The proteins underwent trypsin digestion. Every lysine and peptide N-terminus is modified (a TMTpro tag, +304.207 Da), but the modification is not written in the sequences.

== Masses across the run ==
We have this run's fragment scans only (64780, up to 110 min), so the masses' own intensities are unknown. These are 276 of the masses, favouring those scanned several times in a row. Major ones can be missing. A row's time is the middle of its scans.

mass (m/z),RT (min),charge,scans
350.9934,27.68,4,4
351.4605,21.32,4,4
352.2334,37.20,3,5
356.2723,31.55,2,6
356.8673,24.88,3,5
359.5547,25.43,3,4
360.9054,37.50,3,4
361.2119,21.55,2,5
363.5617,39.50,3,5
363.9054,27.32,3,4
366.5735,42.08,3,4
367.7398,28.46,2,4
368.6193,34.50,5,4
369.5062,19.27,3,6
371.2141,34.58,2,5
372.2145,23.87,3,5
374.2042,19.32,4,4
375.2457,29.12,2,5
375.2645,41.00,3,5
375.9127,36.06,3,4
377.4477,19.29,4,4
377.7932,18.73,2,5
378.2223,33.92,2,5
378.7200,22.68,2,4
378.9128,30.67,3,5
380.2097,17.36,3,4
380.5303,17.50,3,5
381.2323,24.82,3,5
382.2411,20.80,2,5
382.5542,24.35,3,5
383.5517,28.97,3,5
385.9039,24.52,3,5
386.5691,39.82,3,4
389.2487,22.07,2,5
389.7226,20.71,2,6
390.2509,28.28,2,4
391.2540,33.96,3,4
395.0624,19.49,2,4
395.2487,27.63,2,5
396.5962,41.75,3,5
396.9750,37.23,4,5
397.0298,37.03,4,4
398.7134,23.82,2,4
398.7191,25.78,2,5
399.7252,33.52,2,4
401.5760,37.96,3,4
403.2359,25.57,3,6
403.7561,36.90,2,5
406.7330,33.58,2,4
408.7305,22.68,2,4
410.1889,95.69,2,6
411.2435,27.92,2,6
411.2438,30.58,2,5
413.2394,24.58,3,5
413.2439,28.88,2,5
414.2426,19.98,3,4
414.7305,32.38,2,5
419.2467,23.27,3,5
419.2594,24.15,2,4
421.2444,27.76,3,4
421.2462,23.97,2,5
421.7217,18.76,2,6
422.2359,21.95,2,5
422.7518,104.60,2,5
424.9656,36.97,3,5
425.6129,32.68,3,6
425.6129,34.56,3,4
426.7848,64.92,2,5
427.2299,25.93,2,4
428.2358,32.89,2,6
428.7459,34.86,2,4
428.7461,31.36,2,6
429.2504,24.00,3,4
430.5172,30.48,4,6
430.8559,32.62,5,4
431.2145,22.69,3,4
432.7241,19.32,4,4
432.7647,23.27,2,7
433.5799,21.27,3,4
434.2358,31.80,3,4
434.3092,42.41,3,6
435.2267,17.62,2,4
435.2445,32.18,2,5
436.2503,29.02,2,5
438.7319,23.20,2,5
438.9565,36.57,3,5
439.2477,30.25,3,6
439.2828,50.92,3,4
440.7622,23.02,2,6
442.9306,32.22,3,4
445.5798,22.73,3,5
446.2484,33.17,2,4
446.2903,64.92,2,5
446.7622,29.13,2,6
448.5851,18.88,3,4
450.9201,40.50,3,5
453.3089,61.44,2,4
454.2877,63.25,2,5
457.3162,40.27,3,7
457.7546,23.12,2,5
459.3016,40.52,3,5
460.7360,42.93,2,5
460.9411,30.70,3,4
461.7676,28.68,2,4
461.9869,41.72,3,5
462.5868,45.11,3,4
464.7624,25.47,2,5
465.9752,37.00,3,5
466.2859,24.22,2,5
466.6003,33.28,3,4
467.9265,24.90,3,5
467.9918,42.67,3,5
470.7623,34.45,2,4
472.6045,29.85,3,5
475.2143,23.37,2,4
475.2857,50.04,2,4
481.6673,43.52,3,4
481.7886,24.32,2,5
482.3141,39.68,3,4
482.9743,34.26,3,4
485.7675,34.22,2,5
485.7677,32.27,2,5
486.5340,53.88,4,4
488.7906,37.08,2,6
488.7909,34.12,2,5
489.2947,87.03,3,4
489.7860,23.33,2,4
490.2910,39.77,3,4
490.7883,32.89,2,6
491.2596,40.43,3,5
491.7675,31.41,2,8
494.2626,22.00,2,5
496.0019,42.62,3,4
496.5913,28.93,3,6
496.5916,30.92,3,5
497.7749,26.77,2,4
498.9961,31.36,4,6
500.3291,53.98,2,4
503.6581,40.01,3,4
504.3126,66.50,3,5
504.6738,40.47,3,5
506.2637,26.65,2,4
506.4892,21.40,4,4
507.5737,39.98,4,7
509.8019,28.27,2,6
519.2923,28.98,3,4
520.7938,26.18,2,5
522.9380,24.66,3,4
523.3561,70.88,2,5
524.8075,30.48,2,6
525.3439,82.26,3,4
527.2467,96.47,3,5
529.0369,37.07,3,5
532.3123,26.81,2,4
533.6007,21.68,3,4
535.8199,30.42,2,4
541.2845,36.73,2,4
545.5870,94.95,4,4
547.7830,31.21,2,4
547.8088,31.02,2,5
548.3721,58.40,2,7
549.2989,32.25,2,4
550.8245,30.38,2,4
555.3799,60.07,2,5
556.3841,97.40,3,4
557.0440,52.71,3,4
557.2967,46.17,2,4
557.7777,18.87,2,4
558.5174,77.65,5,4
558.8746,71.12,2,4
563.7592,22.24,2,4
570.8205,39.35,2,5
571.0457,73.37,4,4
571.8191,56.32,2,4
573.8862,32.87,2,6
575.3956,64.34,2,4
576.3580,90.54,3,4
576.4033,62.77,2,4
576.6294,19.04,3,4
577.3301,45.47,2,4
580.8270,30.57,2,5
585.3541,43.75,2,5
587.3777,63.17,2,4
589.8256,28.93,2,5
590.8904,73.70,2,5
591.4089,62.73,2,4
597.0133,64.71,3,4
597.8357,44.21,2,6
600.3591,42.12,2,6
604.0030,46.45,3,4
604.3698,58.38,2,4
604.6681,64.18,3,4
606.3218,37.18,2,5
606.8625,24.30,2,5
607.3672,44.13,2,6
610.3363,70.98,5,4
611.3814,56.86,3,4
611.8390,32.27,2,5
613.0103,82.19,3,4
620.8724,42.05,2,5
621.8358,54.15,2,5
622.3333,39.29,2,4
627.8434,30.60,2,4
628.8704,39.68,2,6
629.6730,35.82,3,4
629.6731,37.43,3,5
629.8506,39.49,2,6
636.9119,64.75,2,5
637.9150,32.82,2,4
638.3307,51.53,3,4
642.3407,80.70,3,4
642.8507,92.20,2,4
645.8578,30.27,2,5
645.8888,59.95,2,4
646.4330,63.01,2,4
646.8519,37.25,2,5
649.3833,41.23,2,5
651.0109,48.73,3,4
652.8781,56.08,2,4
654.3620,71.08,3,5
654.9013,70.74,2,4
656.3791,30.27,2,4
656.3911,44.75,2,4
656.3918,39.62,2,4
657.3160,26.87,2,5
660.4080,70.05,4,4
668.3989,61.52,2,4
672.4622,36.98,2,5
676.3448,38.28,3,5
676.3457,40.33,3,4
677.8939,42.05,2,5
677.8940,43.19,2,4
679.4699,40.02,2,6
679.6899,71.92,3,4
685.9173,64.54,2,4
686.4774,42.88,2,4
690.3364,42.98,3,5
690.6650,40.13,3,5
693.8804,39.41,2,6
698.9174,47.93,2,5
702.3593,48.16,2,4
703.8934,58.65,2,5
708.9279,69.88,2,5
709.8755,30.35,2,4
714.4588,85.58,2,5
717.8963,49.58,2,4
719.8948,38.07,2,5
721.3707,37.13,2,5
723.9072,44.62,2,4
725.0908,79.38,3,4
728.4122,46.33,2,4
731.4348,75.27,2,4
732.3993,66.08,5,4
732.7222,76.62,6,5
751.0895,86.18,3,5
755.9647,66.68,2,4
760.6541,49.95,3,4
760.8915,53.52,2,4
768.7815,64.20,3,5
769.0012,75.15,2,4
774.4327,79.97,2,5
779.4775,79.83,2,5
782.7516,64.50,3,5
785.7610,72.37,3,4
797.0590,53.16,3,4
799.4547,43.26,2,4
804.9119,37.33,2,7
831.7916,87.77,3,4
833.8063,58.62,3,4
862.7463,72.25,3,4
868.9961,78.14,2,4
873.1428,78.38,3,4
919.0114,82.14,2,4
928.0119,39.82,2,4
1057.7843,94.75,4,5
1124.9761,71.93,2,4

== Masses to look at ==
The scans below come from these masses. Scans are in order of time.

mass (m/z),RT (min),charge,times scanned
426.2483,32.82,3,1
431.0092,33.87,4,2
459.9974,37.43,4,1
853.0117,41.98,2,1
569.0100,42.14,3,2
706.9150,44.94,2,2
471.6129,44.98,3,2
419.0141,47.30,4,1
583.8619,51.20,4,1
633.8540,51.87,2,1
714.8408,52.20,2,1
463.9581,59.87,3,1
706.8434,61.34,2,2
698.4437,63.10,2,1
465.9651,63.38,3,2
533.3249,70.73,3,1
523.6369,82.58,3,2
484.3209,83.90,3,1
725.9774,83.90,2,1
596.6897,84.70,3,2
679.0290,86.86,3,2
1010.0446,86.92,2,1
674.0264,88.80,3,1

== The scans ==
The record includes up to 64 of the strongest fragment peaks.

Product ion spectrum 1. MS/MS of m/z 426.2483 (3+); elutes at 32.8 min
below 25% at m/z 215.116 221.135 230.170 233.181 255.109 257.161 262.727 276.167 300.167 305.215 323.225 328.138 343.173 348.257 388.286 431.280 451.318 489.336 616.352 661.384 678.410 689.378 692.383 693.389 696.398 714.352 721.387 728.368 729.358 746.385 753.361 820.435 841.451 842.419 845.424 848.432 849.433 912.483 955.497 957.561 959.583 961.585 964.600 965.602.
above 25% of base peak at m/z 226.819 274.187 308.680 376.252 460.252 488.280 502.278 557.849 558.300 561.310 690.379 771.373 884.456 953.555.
What each peak is:
274.19 y2 +VR
460.25 y4 +GE
616.35 y5 +R
308.68 y5++
376.25 b1 +A
489.34 b2 +L
661.38 b4 +GD
502.28 b7++ +RGE
257.16 y2-NH3
300.17 y5-NH3++
714.35 y6-NH3
771.37 y7-NH3
884.46 y8-NH3
348.26 a1
343.17 RGE internal
305.22 intact tag
Sequence: ALGDRGEVR 0.95

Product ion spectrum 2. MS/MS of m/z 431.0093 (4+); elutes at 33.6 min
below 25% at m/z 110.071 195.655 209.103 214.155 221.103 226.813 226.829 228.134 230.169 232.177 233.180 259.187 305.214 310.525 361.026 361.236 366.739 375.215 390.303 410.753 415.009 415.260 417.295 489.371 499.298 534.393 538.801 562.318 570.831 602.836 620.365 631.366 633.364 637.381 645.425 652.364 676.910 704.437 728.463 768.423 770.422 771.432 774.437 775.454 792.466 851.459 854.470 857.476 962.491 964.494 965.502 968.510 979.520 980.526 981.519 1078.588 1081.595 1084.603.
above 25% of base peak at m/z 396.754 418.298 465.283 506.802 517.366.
What each peak is:
361.24 y3++ +NKR
396.75 y4++ +A
465.28 y5++ +H
310.53 y5+++
538.80 y6++ +M(+15.99)
602.84 y7++ +Q
652.36 y8++ +V
418.30 b1 +I
517.37 b2 +V
645.43 b3 +Q
792.47 b4 +M(+15.99)
704.44 y3-NH3
506.80 y6-CH4SO++
570.83 y7-CH4SO++
620.37 y8-CH4SO++
728.46 b4-CH4SO
390.30 a1
489.37 a2
415.01 precursor-CH4SO++++
209.10 HA internal
228.13 VQ internal
110.07 H immonium
305.21 intact tag
415.26 precursor-CH4SO++++ 13C
Sequence: IVQM(+15.99)HANKR 0.99

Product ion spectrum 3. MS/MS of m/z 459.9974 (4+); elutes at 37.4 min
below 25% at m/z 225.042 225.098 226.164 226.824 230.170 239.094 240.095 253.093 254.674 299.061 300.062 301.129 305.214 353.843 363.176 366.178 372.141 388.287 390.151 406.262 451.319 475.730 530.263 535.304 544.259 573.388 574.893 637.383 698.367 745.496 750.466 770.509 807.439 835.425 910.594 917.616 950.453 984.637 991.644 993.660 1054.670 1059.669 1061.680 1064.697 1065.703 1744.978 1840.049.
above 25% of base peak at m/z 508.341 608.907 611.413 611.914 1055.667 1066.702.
What each peak is:
451.32 y1 +K
226.16 y1++
508.34 y2 +G
254.67 y2++
637.38 y3 +E
750.47 y4 +L
406.26 b1 +T
535.30 b2 +E
698.37 b3 +Y
835.43 b4 +H
950.45 b5 +D
475.73 b5++
544.26 b6++ +H
363.18 b6+++
366.18 DHL internal
390.15 HDH internal
305.21 intact tag
Sequence: TEYHDHLEGK 0.99

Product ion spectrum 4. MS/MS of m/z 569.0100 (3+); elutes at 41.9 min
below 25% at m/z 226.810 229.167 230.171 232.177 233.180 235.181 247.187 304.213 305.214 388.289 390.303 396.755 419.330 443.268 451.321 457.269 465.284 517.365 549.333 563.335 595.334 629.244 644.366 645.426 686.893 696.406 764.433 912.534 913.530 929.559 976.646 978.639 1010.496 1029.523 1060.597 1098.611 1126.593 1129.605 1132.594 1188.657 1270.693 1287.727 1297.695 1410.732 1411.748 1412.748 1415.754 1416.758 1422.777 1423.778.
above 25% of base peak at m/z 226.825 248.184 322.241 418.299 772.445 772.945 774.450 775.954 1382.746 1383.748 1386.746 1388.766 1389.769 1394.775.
Against scan 2, this peptide measures about 16.00 Da lighter. Shared peaks include scan 2's b1, b2, b3, y4++ and y5++. Shifted by that mass, divided by the ion's charge: that scan's y8++ to 644.37.
What each peak is:
304.21 y2++ +KR
396.76 y4++ +AN
929.56 y5 +H
465.28 y5++
1060.60 y6 +M
1188.66 y7 +Q
1287.73 y8 +V
644.37 y8++
418.30 b1 +I
517.37 b2 +V
645.43 b3 +Q
913.53 b5 +MH
457.27 b5++
1098.61 b7 +AN
912.53 y5-NH3
1270.69 y8-NH3
390.30 a1
563.34 precursor-NH3+++
305.21 intact tag
Sequence: IVQMHANKR 0.99

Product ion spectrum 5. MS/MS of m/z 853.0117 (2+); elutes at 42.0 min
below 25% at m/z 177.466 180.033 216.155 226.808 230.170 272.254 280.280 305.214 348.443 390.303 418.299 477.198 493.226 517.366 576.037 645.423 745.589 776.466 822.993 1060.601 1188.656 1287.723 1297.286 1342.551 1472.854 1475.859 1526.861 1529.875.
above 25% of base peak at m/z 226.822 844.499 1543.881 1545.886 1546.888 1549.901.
The same neutral mass as scan 4, at another charge and at about the same time. Recurring here: that scan's b1, b2, b3, y6, y7 and y8.
What each peak is:
1060.60 y6
1188.66 y7 +Q
1287.72 y8 +V
418.30 b1 +I
517.37 b2 +V
645.42 b3 +Q
776.47 b4 +M
390.30 a1
844.50 precursor-NH3++
305.21 intact tag
Sequence: IVQMHANKR 0.98

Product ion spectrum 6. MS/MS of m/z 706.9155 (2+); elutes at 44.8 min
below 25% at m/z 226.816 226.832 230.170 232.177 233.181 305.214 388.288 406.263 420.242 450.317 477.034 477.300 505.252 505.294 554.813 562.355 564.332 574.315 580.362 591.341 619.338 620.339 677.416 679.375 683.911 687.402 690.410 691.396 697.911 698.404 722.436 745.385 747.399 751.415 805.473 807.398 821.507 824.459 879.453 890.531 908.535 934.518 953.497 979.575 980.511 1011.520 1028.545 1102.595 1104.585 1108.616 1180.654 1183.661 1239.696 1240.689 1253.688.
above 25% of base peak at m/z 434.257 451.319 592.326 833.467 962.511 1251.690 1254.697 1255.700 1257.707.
What each peak is:
451.32 y1 +K
580.36 y2 +E
821.51 y4 +LQ
908.54 y5 +S
979.58 y6 +A
434.26 b1 +E
505.29 b2 +A
592.33 b3 +S
833.47 b5 +LQ
962.51 b6 +E
562.36 y2-H2O
690.41 y3-H2O
691.40 y3-NH3
890.53 y5-H2O
574.32 b3-H2O
687.40 b4-H2O
406.26 a1
477.30 a2
564.33 a3
805.47 a5
934.52 a6
697.91 precursor-H2O++
698.40 precursor-NH3++
305.21 intact tag
Sequence: EASLQEK 0.98

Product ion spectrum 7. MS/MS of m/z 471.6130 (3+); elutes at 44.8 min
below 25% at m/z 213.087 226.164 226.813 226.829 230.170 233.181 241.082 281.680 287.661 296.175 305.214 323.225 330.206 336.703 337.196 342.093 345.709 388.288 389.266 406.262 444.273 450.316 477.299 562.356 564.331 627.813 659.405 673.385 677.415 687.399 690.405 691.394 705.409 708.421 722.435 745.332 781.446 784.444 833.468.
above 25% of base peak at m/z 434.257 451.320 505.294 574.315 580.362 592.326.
The same neutral mass as scan 6, at another charge and at about the same time. The peaks in common include that scan's b1, b2, b3, b5, y1 and y2.
What each peak is:
451.32 y1 +K
226.16 y1++
580.36 y2 +E
708.42 y3 +Q
434.26 b1 +E
505.29 b2 +A
592.33 b3 +S
705.41 b4 +L
833.47 b5 +Q
562.36 y2-H2O
281.68 y2-H2O++
690.41 y3-H2O
691.39 y3-NH3
345.71 y3-H2O++
574.32 b3-H2O
687.40 b4-H2O
406.26 a1
477.30 a2
564.33 a3
677.42 a4
305.21 intact tag
Sequence: EASLQEK 0.98

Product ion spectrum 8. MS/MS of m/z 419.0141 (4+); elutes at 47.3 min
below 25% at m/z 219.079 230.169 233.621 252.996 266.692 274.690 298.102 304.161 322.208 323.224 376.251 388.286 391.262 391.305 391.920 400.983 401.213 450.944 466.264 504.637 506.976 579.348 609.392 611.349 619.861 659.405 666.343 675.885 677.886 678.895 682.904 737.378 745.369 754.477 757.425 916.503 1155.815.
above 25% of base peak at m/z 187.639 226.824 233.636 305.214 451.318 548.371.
What each peak is: no assignments
Sequence: no confident match

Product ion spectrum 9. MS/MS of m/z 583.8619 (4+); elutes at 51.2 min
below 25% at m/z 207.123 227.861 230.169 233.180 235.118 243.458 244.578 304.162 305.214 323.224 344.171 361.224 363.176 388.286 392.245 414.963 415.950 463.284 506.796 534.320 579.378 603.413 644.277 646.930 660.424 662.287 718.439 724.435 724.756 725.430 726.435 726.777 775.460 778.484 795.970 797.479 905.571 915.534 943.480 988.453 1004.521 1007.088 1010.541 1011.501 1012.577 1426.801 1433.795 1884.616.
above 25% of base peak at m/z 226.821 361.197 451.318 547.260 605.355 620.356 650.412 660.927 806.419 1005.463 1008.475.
What each peak is:
451.32 y1 +K
579.38 y2 +Q
650.41 y3 +A
915.53 y5 +HQ
1012.58 y6 +P
506.80 y6++
392.25 b1 +S
463.28 b2 +A
534.32 b3 +A
605.36 b4 +A
718.44 b5 +L
775.46 b6 +G
660.93 b8++ +LK
363.18 PHQ internal
603.41 GLK internal
305.21 intact tag
Sequence: SAAALGLKPHQAQK 0.99

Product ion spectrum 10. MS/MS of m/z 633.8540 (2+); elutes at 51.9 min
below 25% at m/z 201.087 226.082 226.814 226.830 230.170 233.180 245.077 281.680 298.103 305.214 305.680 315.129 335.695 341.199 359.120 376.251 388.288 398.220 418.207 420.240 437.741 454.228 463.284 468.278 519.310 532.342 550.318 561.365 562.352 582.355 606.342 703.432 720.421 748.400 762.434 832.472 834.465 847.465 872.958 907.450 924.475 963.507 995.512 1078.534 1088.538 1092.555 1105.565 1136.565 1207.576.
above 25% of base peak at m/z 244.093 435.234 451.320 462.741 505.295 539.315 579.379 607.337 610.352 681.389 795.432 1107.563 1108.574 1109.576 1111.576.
What each peak is:
435.23 y3 +PYR
748.40 y6 +IAE
847.47 y7 +V
420.24 b1 +D
519.31 b2 +V
703.43 b4 +IA
832.47 b5 +E
418.21 y3-NH3
305.21 intact tag
Sequence: DVIAEPYR 0.90

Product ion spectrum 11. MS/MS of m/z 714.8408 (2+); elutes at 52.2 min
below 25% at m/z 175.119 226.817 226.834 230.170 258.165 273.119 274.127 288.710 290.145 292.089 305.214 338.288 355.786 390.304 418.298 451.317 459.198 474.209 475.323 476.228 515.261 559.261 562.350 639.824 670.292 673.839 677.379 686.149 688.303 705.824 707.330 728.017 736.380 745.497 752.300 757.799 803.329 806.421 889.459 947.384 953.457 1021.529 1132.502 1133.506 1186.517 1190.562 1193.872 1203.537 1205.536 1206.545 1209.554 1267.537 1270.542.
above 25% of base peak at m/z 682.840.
What each peak is:
175.12 y1 +R
290.15 y2 +D
476.23 y3 +W
752.30 y5 +EM(+15.99)
418.30 b1 +I
475.32 b2 +G
562.35 b3 +S
677.38 b4 +D
806.42 b5 +E
953.46 b6 +M(+15.99)
273.12 y2-NH3
459.20 y3-NH3
559.26 y4-CH4SO
688.30 y5-CH4SO
803.33 y6-CH4SO
947.38 y8-CH4SO
889.46 b6-CH4SO
1190.56 b8-CH4SO
390.30 a1
682.84 precursor-CH4SO++
305.21 intact tag
Sequence: IGSDEM(+15.99)WDR 0.99

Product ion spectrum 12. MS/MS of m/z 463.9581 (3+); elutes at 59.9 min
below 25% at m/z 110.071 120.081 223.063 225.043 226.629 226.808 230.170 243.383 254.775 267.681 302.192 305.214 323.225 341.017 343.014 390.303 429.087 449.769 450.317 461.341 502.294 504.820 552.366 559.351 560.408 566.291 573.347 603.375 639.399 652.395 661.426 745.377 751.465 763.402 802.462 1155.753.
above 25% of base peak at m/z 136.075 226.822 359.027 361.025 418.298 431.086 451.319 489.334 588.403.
What each peak is:
451.32 y1 +K
552.37 y2 +T
639.40 y3 +S
802.46 y4 +Y
418.30 b1 +L
489.33 b2 +A
588.40 b3 +V
751.47 b4 +Y
267.68 y2-H2O++
390.30 a1
461.34 a2
560.41 a3
136.08 Y immonium
305.21 intact tag
Sequence: LAVYSTK 0.99

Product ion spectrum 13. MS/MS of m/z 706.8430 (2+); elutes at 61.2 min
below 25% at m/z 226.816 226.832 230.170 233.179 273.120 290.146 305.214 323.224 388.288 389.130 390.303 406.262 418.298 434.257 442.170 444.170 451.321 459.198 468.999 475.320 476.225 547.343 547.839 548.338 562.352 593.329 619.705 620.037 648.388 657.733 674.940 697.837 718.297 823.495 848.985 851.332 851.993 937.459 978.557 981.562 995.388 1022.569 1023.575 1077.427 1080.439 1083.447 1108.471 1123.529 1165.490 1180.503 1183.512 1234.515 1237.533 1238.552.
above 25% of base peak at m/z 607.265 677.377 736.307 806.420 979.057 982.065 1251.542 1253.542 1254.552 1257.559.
Relative to scan 11, this peptide measures about 16.00 Da lighter. The peaks in common include that scan's b1, b2, b3, b4, b5, y2 and y3. Shifted by that mass: scan 11's b6 to 937.46, y5 to 736.31.
What each peak is:
290.15 y2 +DR
476.23 y3 +W
607.27 y4 +M
736.31 y5 +E
851.33 y6 +D
995.39 y8 +GS
418.30 b1 +I
475.32 b2 +G
562.35 b3 +S
677.38 b4 +D
806.42 b5 +E
937.46 b6 +M
273.12 y2-NH3
459.20 y3-NH3
718.30 y5-H2O
390.30 a1
697.84 precursor-H2O++
389.13 GSDE internal
305.21 intact tag
Sequence: IGSDEMWDR 0.99

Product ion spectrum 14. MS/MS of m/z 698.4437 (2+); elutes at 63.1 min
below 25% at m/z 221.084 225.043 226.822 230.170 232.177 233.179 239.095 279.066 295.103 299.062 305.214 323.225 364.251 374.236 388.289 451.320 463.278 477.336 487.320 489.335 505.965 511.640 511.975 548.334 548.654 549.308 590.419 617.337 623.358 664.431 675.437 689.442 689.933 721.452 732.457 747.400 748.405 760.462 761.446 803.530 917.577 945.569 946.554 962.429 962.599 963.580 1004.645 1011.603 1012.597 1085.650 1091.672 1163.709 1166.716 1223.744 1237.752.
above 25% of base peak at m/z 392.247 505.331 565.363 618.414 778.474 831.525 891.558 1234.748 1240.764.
What each peak is:
451.32 y1 +K
565.36 y2 +N
664.43 y3 +V
721.45 y4 +G
778.47 y5 +G
891.56 y6 +L
1004.65 y7 +L
392.25 b1 +S
505.33 b2 +L
618.41 b3 +L
675.44 b4 +G
732.46 b5 +G
831.53 b6 +V
945.57 b7 +N
548.33 y2-NH3
761.45 y5-NH3
487.32 b2-H2O
364.25 a1
477.34 a2
590.42 a3
803.53 a6
917.58 a7
689.44 precursor-H2O++
689.93 precursor-NH3++
305.21 intact tag
Sequence: SLLGGVNK 0.99

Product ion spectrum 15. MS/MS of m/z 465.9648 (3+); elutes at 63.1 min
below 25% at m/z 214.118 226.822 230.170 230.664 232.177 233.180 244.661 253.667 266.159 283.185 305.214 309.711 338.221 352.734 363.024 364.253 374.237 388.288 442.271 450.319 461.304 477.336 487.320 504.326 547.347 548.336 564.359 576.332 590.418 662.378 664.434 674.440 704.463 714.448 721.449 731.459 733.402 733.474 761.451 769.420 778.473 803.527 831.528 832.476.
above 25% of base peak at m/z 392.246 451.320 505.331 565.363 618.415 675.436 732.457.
The same neutral mass as scan 14, in a different charge state and at about the same time. Shared peaks include that scan's b4, b5, b6, y1, y2, y3, y4 and y5.
What each peak is:
451.32 y1 +K
565.36 y2 +N
283.19 y2++
664.43 y3 +V
721.45 y4 +G
778.47 y5 +G
392.25 b1 +S
505.33 b2 +L
618.42 b3 +L
675.44 b4 +G
732.46 b5 +G
831.53 b6 +V
548.34 y2-NH3
761.45 y5-NH3
487.32 b2-H2O
714.45 b5-H2O
364.25 a1
477.34 a2
590.42 a3
704.46 a5
803.53 a6
214.12 VN internal
305.21 intact tag
Sequence: SLLGGVNK 0.99

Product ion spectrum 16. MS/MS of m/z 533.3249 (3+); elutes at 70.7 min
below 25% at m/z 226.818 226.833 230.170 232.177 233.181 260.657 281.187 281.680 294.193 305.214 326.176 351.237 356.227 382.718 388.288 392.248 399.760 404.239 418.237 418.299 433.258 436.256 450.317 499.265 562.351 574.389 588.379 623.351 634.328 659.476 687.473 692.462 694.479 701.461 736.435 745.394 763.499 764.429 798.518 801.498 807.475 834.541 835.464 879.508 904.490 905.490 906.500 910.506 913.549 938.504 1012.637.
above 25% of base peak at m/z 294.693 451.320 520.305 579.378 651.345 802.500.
What each peak is:
451.32 y1 +K
579.38 y2 +Q
692.46 y3 +L
763.50 y4 +A
834.54 y5 +A
392.25 b1 +S
520.31 b2 +Q
651.35 b3 +M
764.43 b4 +L
835.46 b5 +A
906.50 b6 +A
562.35 y2-NH3
281.68 y2-NH3++
623.35 a3
736.44 a4
807.48 a5
305.21 intact tag
Sequence: SQMLAALQK 0.99

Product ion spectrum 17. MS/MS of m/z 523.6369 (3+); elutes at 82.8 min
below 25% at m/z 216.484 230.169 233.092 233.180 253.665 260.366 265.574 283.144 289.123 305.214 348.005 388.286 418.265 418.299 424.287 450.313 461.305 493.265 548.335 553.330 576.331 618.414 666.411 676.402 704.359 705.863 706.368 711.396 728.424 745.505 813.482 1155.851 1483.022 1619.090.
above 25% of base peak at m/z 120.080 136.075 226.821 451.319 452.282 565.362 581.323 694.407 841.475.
What each peak is:
451.32 y1 +K
565.36 y2 +N
728.42 y3 +Y
452.28 b1 +F
581.32 b2 +E
694.41 b3 +L
841.48 b4 +F
548.34 y2-NH3
711.40 y3-NH3
676.40 b3-H2O
424.29 a1
553.33 a2
666.41 a3
813.48 a4
120.08 F immonium
136.08 Y immonium
305.21 intact tag
Sequence: FELFYNK 0.99

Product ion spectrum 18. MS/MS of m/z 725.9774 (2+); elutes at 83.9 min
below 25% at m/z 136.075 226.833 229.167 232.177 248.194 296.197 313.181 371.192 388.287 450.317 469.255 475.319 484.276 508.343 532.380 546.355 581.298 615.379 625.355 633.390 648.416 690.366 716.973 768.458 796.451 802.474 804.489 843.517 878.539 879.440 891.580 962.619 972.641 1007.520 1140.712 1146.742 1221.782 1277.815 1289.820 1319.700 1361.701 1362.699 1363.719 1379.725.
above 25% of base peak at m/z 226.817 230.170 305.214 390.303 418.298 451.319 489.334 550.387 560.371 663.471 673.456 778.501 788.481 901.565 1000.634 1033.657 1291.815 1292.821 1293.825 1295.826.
What each peak is:
451.32 y1 +K
550.39 y2 +V
663.47 y3 +L
778.50 y4 +D
891.58 y5 +L
962.62 y6 +A
1033.66 y7 +A
418.30 b1 +L
489.33 b2 +A
560.37 b3 +A
673.46 b4 +L
788.48 b5 +D
901.57 b6 +L
1000.63 b7 +V
390.30 a1
532.38 a3
972.64 a7
716.97 precursor-H2O++
371.19 AALD internal
305.21 intact tag
Sequence: LAALDLVK 0.99

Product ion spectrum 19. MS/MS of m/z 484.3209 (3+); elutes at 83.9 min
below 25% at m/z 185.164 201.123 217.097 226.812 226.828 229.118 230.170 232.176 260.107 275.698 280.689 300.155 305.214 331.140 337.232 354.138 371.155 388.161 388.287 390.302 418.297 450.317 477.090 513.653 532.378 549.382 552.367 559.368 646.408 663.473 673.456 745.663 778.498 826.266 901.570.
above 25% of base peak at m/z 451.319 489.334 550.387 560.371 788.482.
Same neutral mass as scan 18, at another charge and at about the same time. Recurring here: scan 18's b3, b4, b5, b6, y1, y2, y3 and y4.
What each peak is:
451.32 y1 +K
550.39 y2 +V
275.70 y2++
663.47 y3 +L
778.50 y4 +D
418.30 b1 +L
489.33 b2 +A
560.37 b3 +A
673.46 b4 +L
788.48 b5 +D
901.57 b6 +L
390.30 a1
532.38 a3
201.12 LD-CO internal
229.12 LD internal
300.16 ALD internal
305.21 intact tag
Sequence: LAALDLVK 0.99

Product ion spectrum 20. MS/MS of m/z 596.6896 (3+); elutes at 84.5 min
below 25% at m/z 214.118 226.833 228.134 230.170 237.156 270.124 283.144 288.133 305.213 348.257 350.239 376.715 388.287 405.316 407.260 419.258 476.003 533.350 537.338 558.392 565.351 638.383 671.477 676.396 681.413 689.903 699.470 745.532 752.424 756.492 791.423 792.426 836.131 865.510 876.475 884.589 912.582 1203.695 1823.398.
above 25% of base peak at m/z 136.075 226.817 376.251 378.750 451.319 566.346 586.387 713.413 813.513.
What each peak is:
451.32 y1 +K
566.35 y2 +D
713.41 y3 +F
876.48 y4 +Y
376.25 b1 +A
586.39 b3 +PL
699.47 b4 +L
756.49 b5 +G
813.51 b6 +G
912.58 b7 +V
348.26 a1
558.39 a3
671.48 a4
884.59 a7
214.12 GGV internal
228.13 LGG internal
537.34 PLLGGV internal
136.08 Y immonium
305.21 intact tag
Sequence: APLLGGVYFDK 0.99

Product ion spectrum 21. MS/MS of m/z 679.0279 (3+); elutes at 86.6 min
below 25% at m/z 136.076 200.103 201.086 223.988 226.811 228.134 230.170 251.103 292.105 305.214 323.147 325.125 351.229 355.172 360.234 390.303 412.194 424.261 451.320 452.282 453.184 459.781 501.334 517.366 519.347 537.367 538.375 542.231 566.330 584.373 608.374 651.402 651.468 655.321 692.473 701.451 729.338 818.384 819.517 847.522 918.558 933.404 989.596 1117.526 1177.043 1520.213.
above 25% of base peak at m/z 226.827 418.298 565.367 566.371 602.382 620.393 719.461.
What each peak is: no assignments
Sequence: no reliable match

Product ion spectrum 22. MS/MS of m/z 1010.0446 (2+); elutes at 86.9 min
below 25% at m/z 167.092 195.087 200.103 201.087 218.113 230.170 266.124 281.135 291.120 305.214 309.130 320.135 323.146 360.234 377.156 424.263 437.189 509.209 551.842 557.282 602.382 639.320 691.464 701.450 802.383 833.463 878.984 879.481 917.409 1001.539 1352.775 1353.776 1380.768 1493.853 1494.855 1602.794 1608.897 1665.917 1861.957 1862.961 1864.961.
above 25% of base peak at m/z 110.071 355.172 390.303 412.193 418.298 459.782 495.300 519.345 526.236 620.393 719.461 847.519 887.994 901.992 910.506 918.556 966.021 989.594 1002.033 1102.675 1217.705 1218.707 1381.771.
What each peak is:
218.11 y2 +QA
355.17 y3 +H
412.19 y4 +G
526.24 y5 +N
639.32 y6 +I
802.38 y7 +Y
917.41 y8 +D
418.30 b1 +I
519.35 b2 +T
620.39 b3 +T
719.46 b4 +V
847.52 b5 +Q
918.56 b6 +A
989.59 b7 +A
1102.68 b8 +I
1217.71 b9 +D
1380.77 b10 +Y
1493.85 b11 +I
200.10 y2-H2O
201.09 y2-NH3
509.21 y5-NH3
602.38 b3-H2O
701.45 b4-H2O
390.30 a1
691.46 a4
1352.78 a10
1001.54 precursor-NH3++
167.09 GH-CO internal
195.09 GH internal
266.12 HQ internal
309.13 NGH internal
323.15 GHQ internal
437.19 NGHQ internal
110.07 H immonium
305.21 intact tag
1002.03 precursor-NH3++ 13C
1218.71 b9 13C
1353.78 a10 13C
1381.77 b10 13C
Sequence: ITTVQAAIDYINGHQA 0.99

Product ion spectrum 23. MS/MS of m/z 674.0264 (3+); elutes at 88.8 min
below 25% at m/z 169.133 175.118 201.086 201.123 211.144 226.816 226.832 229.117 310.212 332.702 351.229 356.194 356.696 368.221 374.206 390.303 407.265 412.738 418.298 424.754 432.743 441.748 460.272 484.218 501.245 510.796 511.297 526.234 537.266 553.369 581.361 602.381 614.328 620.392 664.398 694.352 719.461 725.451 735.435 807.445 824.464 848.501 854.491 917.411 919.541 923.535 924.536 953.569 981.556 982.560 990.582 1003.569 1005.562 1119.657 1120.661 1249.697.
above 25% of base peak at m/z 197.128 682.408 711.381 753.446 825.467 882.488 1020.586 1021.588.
Relative to scan 22, the neutral mass is about 0.98 Da heavier. Shared peaks include that scan's b1, b3, b4, y5 and y8. Moved by the same mass: scan 22's b5 to 848.50, b6 to 919.54, b7 to 990.58.
What each peak is:
526.23 y5
917.41 y8 +DYI
501.25 y14+++
418.30 b1 +I
620.39 b3 +TT
719.46 b4 +V
848.50 b5 +Q(+0.98)
919.54 b6 +A
990.58 b7 +A
201.09 y2-NH3
602.38 b3-H2O
390.30 a1
Sequence: ITTVQ(+0.98)AAIDYINGHQA 0.90

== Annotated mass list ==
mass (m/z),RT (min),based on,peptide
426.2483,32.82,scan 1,ALGDRGEVR
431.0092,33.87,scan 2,IVQM(+15.99)HANKR
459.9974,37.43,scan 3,TEYHDHLEGK
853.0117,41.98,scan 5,IVQMHANKR
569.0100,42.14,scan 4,IVQMHANKR
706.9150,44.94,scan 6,EASLQEK
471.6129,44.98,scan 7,EASLQEK
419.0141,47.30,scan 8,unassigned
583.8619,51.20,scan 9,SAAALGLKPHQAQK
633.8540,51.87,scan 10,DVIAEPYR
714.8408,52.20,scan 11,IGSDEM(+15.99)WDR
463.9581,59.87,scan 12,LAVYSTK
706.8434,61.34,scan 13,IGSDEMWDR
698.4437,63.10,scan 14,SLLGGVNK
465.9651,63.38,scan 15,SLLGGVNK
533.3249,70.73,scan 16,SQMLAALQK
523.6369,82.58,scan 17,FELFYNK
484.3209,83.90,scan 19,LAALDLVK
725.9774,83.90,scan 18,LAALDLVK
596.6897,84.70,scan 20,APLLGGVYFDK
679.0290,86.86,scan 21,unassigned
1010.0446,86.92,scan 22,ITTVQAAIDYINGHQA
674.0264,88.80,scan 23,ITTVQ(+0.98)AAIDYINGHQA